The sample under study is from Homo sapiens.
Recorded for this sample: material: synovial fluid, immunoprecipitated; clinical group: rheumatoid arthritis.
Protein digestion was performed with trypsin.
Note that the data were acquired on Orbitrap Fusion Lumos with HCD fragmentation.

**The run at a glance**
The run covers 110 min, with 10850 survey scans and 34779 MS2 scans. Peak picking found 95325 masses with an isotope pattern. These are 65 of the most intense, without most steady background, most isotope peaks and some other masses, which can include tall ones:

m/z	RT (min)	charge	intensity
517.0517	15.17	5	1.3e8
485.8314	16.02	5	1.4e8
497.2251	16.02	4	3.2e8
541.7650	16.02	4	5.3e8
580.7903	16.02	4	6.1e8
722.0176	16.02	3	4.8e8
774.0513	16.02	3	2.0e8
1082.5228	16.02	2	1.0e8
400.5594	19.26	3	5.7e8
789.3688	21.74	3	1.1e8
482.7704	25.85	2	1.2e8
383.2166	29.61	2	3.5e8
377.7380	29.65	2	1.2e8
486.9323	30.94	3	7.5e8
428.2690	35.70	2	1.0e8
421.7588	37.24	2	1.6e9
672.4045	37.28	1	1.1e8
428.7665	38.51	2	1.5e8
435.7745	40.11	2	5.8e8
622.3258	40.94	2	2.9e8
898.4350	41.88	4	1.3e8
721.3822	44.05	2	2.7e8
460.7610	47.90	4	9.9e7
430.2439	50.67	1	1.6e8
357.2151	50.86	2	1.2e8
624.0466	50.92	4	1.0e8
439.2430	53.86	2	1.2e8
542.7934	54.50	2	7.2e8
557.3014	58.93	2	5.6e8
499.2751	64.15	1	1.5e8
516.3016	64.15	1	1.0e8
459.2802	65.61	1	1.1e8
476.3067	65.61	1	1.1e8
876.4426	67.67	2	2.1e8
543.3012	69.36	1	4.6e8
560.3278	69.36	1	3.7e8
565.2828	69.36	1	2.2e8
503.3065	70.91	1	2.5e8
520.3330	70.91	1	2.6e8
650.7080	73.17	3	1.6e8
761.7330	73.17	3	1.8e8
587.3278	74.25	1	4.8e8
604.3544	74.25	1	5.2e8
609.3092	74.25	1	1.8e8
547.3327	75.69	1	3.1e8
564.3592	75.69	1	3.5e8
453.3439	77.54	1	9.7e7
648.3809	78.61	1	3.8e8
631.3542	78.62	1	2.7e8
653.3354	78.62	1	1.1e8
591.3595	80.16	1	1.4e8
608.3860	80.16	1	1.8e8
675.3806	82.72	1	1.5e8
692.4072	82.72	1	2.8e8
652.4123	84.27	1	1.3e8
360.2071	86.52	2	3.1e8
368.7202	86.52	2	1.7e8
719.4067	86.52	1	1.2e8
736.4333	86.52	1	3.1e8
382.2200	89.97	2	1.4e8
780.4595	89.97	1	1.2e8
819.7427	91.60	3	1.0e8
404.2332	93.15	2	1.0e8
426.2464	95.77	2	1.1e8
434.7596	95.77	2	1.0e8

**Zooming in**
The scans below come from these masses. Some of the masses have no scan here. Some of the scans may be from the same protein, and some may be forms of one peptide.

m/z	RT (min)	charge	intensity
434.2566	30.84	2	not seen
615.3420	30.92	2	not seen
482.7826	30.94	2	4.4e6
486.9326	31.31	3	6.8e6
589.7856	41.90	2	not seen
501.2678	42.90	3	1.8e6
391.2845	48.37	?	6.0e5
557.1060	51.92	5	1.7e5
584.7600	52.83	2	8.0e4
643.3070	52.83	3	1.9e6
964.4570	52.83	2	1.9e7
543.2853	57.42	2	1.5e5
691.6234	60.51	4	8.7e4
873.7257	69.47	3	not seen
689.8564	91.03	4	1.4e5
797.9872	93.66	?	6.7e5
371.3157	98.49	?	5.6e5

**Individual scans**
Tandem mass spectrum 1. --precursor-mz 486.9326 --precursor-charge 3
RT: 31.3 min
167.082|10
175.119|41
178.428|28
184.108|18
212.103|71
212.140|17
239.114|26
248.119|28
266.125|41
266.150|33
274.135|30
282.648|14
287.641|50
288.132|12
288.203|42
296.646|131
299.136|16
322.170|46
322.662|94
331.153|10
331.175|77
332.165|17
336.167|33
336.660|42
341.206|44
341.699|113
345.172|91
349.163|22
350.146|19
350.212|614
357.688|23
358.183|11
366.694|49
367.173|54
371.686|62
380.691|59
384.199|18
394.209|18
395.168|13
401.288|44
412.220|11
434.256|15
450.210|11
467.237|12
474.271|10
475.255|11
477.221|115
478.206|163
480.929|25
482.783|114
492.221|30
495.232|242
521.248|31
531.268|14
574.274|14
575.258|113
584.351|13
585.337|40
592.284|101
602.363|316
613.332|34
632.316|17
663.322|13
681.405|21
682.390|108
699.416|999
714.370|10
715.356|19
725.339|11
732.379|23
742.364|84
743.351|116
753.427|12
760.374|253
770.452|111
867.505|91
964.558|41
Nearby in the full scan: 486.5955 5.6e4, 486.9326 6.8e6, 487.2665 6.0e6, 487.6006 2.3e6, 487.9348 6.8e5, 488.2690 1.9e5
Sequences that fit:
* QTHQPPAPNSLIR: firm
Source protein: Complement C1q subcomponent subunit C (C1QC, P02747)
Peak labels: y1 at 175.12, b2-H2O at 212.10, b4-H2O^2+ at 239.11, b4^2+ at 248.12, HQ internal at 266.13, PPA internal at 266.15, b5-H2O^2+ at 287.64, b5-NH3^2+ at 288.13, y2 at 288.20, b5^2+ at 296.65, PNS internal at 299.14, b6-H2O^2+ at 336.17, b6-NH3^2+ at 336.66, y6-H2O^2+ at 341.21, y6-NH3^2+ at 341.70, b6^2+ at 345.17, b3-H2O at 349.16, b3-NH3 at 350.15, y6^2+ at 350.21, b3 at 367.17, b7-H2O^2+ at 371.69, b7^2+ at 380.69, QPPA internal at 394.21, y3 at 401.29, PNSL internal at 412.22, y8^2+ at 434.26, a4 at 467.24, y9-NH3^2+ at 474.27, b4-H2O at 477.22, b4-NH3 at 478.21, precursor-H2O^3+ at 480.93, y9^2+ at 482.78, b4 at 495.23, b5-H2O at 574.27, b5-NH3 at 575.26, y5-H2O at 584.35, y5-NH3 at 585.34, b5 at 592.28, y5 at 602.36, y6-H2O at 681.41, y6-NH3 at 682.39, y6 at 699.42, a7 at 732.38, b7-H2O at 742.36, b7-NH3 at 743.35, y7-NH3 at 753.43, b7 at 760.37, y7 at 770.45, y8 at 867.51, y9 at 964.56

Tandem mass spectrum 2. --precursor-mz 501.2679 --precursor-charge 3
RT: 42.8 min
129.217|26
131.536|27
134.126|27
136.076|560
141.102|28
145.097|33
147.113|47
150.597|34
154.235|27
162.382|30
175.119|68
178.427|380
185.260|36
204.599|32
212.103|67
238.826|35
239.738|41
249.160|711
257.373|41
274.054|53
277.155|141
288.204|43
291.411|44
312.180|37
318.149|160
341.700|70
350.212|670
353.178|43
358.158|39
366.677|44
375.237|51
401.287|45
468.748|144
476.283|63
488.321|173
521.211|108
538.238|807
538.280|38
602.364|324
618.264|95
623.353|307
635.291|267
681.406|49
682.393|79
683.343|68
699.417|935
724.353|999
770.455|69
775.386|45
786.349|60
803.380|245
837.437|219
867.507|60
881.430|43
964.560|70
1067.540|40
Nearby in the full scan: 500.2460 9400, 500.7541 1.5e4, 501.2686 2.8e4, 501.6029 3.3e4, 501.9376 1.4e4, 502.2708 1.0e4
Against scan 1, the neutral mass is about 43.01 Da heavier. The peaks in common include that scan's y2, y3, y5, y6, y6^2+, y7, y8 and y9. Shifted by that mass, divided by the ion's charge: scan 1's b4 to 538.24, b5 to 635.29, b5^2+ to 318.15, b6^2+ to 366.68, b7 to 803.38.
Sequences that fit:
* [Carbamyl]-QTHQPPAPNSLIR: tentative
Source protein: Complement C1q subcomponent subunit C (C1QC, P02747), if the peptide is right
Peak labels: y1 at 175.12, PN internal at 212.10, y2 at 288.20, b5^2+ at 318.15, y6-NH3^2+ at 341.70, y6^2+ at 350.21, b6-NH3^2+ at 358.16, b6^2+ at 366.68, y3 at 401.29, y4 at 488.32, b4-NH3 at 521.21, b4 at 538.24, y5 at 602.36, b5-NH3 at 618.26, b5 at 635.29, y6-H2O at 681.41, y6-NH3 at 682.39, y6 at 699.42, y7 at 770.46, a7 at 775.39, b7-NH3 at 786.35, b7 at 803.38, y8 at 867.51, y9 at 964.56

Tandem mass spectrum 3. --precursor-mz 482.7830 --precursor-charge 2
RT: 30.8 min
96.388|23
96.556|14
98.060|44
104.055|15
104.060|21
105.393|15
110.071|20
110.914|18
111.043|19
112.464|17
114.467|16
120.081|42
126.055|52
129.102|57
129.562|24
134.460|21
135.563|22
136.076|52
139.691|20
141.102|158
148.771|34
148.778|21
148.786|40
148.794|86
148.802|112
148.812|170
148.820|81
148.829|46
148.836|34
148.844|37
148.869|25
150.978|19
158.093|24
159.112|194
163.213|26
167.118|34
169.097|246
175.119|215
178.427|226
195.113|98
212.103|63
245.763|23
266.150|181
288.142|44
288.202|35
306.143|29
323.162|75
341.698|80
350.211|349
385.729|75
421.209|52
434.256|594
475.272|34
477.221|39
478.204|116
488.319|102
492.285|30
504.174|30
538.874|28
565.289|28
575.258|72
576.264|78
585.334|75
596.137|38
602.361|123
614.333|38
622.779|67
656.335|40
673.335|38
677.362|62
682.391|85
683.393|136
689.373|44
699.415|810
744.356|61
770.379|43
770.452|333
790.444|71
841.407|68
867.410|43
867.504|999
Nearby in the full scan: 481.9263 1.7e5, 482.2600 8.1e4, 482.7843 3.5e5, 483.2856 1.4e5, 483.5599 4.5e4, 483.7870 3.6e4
Against scan 1, this peptide measures about 494.22 Da lighter. Recurring here: scan 1's y1, y2, y5, y6, y6^2+, y7, y8 and y8^2+. Moved by the same mass: scan 1's b7 to 266.15 (b3 here).
Sequences that fit:
* PPAPNSLIR: firm
Source protein: Complement C1q subcomponent subunit C (C1QC, P02747)
Peak labels: PA-CO internal at 141.10, y1-NH3 at 158.09, a2 at 167.12, PA internal at 169.10, y1 at 175.12, b2 at 195.11, PN internal at 212.10, b3 at 266.15, y2 at 288.20, y6-NH3^2+ at 341.70, y6^2+ at 350.21, y7^2+ at 385.73, y8^2+ at 434.26, y4 at 488.32, y5-NH3 at 585.33, y5 at 602.36, b7 at 677.36, y6-NH3 at 682.39, y6 at 699.42, y7 at 770.45, b8 at 790.44, y8 at 867.50

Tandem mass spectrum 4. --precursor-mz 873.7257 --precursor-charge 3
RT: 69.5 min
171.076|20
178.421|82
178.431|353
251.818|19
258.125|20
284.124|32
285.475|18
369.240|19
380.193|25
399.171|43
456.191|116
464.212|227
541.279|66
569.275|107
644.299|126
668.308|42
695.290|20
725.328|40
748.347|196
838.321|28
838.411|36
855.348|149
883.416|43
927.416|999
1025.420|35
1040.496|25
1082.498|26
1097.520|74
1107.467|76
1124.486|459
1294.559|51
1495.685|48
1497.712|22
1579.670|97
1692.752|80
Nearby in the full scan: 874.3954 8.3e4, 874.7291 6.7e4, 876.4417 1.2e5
Sequences that fit:
* NGPM[Dioxidation]GPPGMPGVPGPM[Oxidation]GIPGEPGEEGR: speculative
* NGPMGPPGM[Dioxidation]PGVPGPM[Oxidation]GIPGEPGEEGR: speculative
* NGPM[Dioxidation]GPPGMPGVP[Oxidation]GPMGIPGEPGEEGR: speculative
Source protein: Complement C1q subcomponent subunit C (C1QC, P02747), if the peptide is right
Peak labels for the leading candidate: PGE internal at 284.12, PGPM[Oxidation] internal at 399.17, PGPM[Oxidation]G internal at 456.19, y9^2+ at 464.21, PGPM[Oxidation]GI internal at 569.28, y6 at 644.30, y15^2+ at 748.35, y9 at 927.42, b11 at 1025.42, y10 at 1040.50, y11 at 1097.52, b12-NH3 at 1107.47, b12 at 1124.49, y15 at 1495.69, b17 at 1579.67, b18 at 1692.75

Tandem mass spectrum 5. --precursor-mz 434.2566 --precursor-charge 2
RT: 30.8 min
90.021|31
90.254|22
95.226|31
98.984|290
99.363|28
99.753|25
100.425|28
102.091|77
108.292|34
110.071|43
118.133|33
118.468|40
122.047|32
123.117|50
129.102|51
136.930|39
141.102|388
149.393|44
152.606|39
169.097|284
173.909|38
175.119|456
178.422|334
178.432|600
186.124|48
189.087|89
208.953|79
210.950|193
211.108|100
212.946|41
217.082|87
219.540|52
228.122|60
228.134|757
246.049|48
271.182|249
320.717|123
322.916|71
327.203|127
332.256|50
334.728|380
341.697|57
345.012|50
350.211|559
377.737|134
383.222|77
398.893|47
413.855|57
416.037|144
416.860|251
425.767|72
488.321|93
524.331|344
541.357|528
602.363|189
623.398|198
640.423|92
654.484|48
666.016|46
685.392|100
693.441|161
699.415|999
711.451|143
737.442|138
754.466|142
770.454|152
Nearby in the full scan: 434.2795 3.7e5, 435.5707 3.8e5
Against scan 3, this peptide measures about 97.05 Da lighter. The peaks in common include scan 3's y1, y4, y5, y6, y6^2+ and y7. Moved by the same mass: scan 3's b3 to 169.10 (b2 here).
Sequences that fit:
* PAPNSLIR: firm
Source protein: Complement C1q subcomponent subunit C (C1QC, P02747)
Peak labels: a2 at 141.10, b2 at 169.10, y1 at 175.12, y6-NH3^2+ at 341.70, y6^2+ at 350.21, y4 at 488.32, y5 at 602.36, y6 at 699.42, y7 at 770.45

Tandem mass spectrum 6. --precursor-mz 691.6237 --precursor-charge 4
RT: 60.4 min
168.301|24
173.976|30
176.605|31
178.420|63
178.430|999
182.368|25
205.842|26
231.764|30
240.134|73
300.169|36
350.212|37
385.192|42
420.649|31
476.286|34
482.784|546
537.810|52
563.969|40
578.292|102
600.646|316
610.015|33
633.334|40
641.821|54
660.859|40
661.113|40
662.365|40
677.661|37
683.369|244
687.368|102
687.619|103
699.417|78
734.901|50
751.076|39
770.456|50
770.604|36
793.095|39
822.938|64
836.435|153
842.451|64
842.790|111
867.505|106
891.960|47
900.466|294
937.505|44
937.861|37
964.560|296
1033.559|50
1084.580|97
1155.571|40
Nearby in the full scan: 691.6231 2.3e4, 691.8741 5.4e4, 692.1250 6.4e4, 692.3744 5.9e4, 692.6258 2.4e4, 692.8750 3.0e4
Against scan 1, this peptide measures about 1304.69 Da heavier. Shared peaks include scan 1's y6, y6^2+, y7, y8, y9 and y9^2+. Shifted by that mass, divided by the ion's charge: that scan's b4^2+ to 900.47 (b15^2+ here).
Sequences that fit:
* [Gln->pyro-Glu]-QKFQSVFTVTRQTHQPPAPNSLIR: good
Source protein: Complement C1q subcomponent subunit C (C1QC, P02747)
Peak labels: b2 at 240.13, y6^2+ at 350.21, y9^2+ at 482.78, y10-H2O^2+ at 537.81, b15^3+ at 600.65, precursor-NH3^4+ at 687.37, precursor-NH3^4+ iso1 at 687.62, y6 at 699.42, y7 at 770.46, y21^3+ at 793.10, b14^2+ at 836.44, y8 at 867.51, b15-NH3^2+ at 891.96, b15^2+ at 900.47, y9 at 964.56

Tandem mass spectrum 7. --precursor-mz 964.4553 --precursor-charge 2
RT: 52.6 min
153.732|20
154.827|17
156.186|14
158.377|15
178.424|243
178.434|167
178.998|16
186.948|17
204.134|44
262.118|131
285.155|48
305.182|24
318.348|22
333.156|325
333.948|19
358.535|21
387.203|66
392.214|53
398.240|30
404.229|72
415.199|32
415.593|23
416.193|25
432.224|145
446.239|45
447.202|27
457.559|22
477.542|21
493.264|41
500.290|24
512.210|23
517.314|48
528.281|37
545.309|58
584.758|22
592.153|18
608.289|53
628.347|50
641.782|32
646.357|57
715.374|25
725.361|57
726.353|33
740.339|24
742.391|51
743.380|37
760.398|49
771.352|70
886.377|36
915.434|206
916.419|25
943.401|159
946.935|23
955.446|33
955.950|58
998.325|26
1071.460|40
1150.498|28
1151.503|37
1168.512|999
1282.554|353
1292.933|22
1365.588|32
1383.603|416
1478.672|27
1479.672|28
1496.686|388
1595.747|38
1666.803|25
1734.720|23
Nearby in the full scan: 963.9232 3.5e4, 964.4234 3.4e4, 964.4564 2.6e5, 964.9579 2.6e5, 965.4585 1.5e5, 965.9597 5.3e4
Sequences that fit:
* FNAVLTNPQGDYDTSTGK: firm
Source protein: Complement C1q subcomponent subunit C (C1QC, P02747)
Peak labels: y2 at 204.13, b2 at 262.12, NAV internal at 285.16, y3 at 305.18, b3 at 333.16, y4 at 392.21, NAVL internal at 398.24, a4 at 404.23, b4-NH3 at 415.20, b4 at 432.22, y5 at 493.26, a5 at 517.31, b5-NH3 at 528.28, b5 at 545.31, y11^2+ at 584.76, y6 at 608.29, b6-H2O at 628.35, y12^2+ at 641.78, b6 at 646.36, y14-NH3^2+ at 740.34, b7-H2O at 742.39, b7 at 760.40, y7 at 771.35, y8 at 886.38, y9 at 943.40, precursor-H2O^2+ at 955.45, precursor-NH3^2+ at 955.95, y10 at 1071.46, y11-H2O at 1150.50, y11-H2O iso1 at 1151.50, y11 at 1168.51, y12 at 1282.55, y13-H2O at 1365.59, y13 at 1383.60, y14-H2O at 1478.67, y14-NH3 at 1479.67, y14 at 1496.69, y15 at 1595.75, y16 at 1666.80

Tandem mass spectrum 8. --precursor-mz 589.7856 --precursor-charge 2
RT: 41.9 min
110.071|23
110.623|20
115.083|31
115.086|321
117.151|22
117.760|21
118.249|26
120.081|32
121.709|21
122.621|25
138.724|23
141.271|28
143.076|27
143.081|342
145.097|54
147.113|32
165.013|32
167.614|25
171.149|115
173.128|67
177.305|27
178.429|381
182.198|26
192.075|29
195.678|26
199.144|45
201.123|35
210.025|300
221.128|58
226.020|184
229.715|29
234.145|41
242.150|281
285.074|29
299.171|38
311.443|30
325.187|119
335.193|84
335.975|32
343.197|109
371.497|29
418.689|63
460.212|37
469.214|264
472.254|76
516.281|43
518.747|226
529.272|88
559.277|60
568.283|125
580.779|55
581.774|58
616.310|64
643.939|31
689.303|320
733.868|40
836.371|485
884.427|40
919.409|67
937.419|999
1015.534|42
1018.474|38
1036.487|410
Sequences that fit:
* [Carbamyl]-VVTFC[Carbamidomethyl]GHTSK: fair
Source protein: Complement C1q subcomponent subunit C (C1QC, P02747), if the peptide is right
Peak labels: imm H at 110.07, a1 at 115.09, imm F at 120.08, b1 at 143.08, y1 at 147.11, VT-CO internal at 173.13, VT internal at 201.12, y2 at 234.15, b2 at 242.15, b3-H2O at 325.19, y3 at 335.19, b3 at 343.20, y7^2+ at 418.69, y8-H2O^2+ at 460.21, y8^2+ at 469.21, y4 at 472.25, y9^2+ at 518.75, y5 at 529.27, precursor-H2O^2+ at 580.78, y6 at 689.30, y7 at 836.37, y8-H2O at 919.41, y8 at 937.42, y9-H2O at 1018.47, y9 at 1036.49

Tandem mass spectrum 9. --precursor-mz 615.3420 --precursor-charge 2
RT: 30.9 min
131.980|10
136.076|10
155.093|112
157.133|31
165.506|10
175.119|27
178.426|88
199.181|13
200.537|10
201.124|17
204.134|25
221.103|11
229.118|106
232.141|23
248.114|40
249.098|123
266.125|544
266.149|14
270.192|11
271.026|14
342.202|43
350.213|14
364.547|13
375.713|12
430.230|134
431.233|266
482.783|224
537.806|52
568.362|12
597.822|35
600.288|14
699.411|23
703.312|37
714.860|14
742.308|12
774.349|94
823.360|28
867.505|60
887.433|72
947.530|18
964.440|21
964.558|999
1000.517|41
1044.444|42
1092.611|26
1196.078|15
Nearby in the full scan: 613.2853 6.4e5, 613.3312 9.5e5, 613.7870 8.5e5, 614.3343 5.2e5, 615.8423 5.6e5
Compared with scan 1, the neutral mass is about 229.11 Da lighter. Shared peaks include scan 1's y1, y6, y6^2+, y8, y9 and y9^2+. Moved by the same mass: scan 1's b4 to 266.13 (b2 here).
Sequences that fit:
* HQPPAPNSLIR: firm
Source protein: Complement C1q subcomponent subunit C (C1QC, P02747)
Peak labels: y1 at 175.12, SL internal at 201.12, b2-H2O at 248.11, b2-NH3 at 249.10, b2 at 266.13, PPA internal at 266.15, y2-H2O at 270.19, y6^2+ at 350.21, y9^2+ at 482.78, y10-H2O^2+ at 537.81, y6 at 699.41, y8 at 867.51, y9-NH3 at 947.53, y9 at 964.56, y10 at 1092.61

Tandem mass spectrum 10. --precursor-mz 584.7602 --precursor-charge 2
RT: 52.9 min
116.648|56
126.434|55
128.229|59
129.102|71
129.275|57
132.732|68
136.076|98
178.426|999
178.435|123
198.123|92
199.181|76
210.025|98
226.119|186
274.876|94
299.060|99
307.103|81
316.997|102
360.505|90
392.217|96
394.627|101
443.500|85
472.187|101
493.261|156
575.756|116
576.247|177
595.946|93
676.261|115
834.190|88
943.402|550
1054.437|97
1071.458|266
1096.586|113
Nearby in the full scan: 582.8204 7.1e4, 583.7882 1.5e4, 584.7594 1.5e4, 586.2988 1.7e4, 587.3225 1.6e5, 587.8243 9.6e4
Compared with scan 7, the neutral mass is about 759.39 Da lighter. The two peak together, so the shorter may have broken off the longer in the ion source. Recurring here: scan 7's y4, y5, y9 and y10.
Sequences that fit:
* PQGDYDTSTGK: good
Source protein: Complement C1q subcomponent subunit C (C1QC, P02747)
Peak labels: y1-H2O at 129.10, imm Y at 136.08, a2 at 198.12, b2 at 226.12, y4 at 392.22, y5 at 493.26, precursor-H2O^2+ at 575.76, precursor-NH3^2+ at 576.25, b6 at 676.26, y9 at 943.40, y10-NH3 at 1054.44, y10 at 1071.46

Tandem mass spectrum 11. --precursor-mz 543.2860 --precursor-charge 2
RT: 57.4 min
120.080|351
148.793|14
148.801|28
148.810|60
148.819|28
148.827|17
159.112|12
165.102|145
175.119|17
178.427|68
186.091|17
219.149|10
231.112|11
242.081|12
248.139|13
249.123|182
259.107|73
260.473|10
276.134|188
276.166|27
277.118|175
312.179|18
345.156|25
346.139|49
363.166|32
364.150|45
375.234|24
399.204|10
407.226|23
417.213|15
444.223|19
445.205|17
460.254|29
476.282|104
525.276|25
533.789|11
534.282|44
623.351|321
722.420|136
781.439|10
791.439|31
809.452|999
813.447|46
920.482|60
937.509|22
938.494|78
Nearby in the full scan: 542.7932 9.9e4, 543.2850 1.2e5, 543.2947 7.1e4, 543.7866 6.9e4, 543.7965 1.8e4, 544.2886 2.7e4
Sequences that fit:
* FQ[Deamidated]SVFTVTR: good
* FQSVFTVTR isolated at M+1: speculative
Source protein: Complement C1q subcomponent subunit C (C1QC, P02747)
Peak labels for the leading candidate: imm F at 120.08, y1 at 175.12, a2 at 249.12, b2-H2O at 259.11, y2 at 276.17, b2 at 277.12, y5^2+ at 312.18, b3-H2O at 346.14, b3 at 364.15, y3 at 375.23, b4-H2O at 445.21, y4 at 476.28, precursor-H2O^2+ at 534.28, y5 at 623.35, y6 at 722.42, y7-H2O at 791.44, y7 at 809.45, y8-H2O at 920.48, y8 at 938.49

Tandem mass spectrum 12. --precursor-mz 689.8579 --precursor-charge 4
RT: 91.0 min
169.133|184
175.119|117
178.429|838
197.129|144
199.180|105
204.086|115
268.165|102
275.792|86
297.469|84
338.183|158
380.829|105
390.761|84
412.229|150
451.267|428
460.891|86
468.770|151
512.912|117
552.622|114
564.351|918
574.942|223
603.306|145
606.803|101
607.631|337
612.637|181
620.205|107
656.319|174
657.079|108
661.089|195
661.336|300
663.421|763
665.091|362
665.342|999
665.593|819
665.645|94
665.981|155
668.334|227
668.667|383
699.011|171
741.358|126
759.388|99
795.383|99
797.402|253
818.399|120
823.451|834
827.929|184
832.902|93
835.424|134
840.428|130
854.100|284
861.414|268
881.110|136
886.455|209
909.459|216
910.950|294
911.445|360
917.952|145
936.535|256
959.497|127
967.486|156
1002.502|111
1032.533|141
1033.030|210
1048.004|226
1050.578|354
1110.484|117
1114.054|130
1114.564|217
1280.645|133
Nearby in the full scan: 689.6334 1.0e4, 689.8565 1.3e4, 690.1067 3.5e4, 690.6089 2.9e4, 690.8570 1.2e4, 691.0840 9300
Sequences that fit:
* VPGLYYFVYHASHTANLC[Carbamidomethyl]VLLYR: firm
Source protein: Complement C1q subcomponent subunit C (C1QC, P02747)
Peak labels: a2 at 169.13, y1 at 175.12, b2 at 197.13, PGL internal at 268.17, y2 at 338.18, y6^2+ at 412.23, y3 at 451.27, y7^2+ at 468.77, y4 at 564.35, b16^3+ at 607.63, y5 at 663.42, y22^4+ at 665.09, y22^4+ iso1 at 665.34, y22^4+ iso2 at 665.59, PGLYYF internal at 741.36, y19^3+ at 797.40, b14^2+ at 818.40, y6 at 823.45, y14^2+ at 827.93, b7 at 840.43, y21^3+ at 854.10, y22^3+ at 886.46, y15^2+ at 909.46, b16^2+ at 910.95, b16^2+ iso1 at 911.45, y7 at 936.54, b17^2+ at 967.49, y17^2+ at 1032.53, y17^2+ iso1 at 1033.03, y8 at 1050.58, y18^2+ at 1114.05, y18^2+ iso1 at 1114.56, y21^2+ at 1280.65

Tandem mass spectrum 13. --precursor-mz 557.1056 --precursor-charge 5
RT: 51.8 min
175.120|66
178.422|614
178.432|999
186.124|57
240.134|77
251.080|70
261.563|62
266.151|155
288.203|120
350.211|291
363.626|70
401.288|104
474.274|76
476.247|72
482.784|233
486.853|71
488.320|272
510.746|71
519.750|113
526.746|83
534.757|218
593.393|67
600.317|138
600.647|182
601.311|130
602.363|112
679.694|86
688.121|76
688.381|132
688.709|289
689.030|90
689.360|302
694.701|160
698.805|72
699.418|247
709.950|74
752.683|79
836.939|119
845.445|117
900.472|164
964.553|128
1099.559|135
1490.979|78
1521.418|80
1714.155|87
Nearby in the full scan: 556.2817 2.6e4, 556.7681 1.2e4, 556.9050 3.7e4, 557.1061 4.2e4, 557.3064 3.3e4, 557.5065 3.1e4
Sequences that fit:
* QKFQSVFTVTRQTHQPPAPNSLIR isolated at M+1: good
Source protein: Complement C1q subcomponent subunit C (C1QC, P02747)
Peak labels: y1 at 175.12, b2-NH3 at 240.13, PPA internal at 266.15, y2 at 288.20, y6^2+ at 350.21, y3 at 401.29, y9-NH3^2+ at 474.27, y9^2+ at 482.78, y4 at 488.32, b5-H2O at 601.31, y5 at 602.36, y18^3+ at 688.38, y18^3+ iso1 at 688.71, b18^3+ at 694.70, y6 at 699.42, b15-NH3^2+ at 900.47, y9 at 964.55

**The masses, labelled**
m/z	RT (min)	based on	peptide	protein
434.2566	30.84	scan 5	PAPNSLIR	C1QC
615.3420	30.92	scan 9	HQPPAPNSLIR	C1QC
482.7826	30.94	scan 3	PPAPNSLIR	C1QC
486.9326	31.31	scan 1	QTHQPPAPNSLIR	C1QC
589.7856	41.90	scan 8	[Carbamyl]-VVTFC[Carbamidomethyl]GHTSK (uncertain)	C1QC, if the peptide is right
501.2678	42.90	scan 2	[Carbamyl]-QTHQPPAPNSLIR (uncertain)	C1QC, if the peptide is right
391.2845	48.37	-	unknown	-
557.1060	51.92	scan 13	QKFQSVFTVTRQTHQPPAPNSLIR isolated at M+1	C1QC
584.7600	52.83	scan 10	PQGDYDTSTGK	C1QC
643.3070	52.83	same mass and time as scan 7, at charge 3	FNAVLTNPQGDYDTSTGK	C1QC
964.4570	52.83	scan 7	FNAVLTNPQGDYDTSTGK	C1QC
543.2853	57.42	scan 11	FQ[Deamidated]SVFTVTR	C1QC
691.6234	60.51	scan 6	[Gln->pyro-Glu]-QKFQSVFTVTRQTHQPPAPNSLIR	C1QC
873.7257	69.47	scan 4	NGPM[Dioxidation]GPPGMPGVPGPM[Oxidation]GIPGEPGEEGR (only a guess)	C1QC, if the peptide is right
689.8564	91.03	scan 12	VPGLYYFVYHASHTANLC[Carbamidomethyl]VLLYR	C1QC
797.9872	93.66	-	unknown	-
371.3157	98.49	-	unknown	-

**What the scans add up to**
- Scans 1, 3, 5, 6, 7, 9, 10, 11, 12 and 13: 9 peptides of Complement C1q subcomponent subunit C (C1QC, P02747). These scans cover residues 116-157 and 162-184 of its 245 residues. Scans 2, 4 and 8 may belong here too.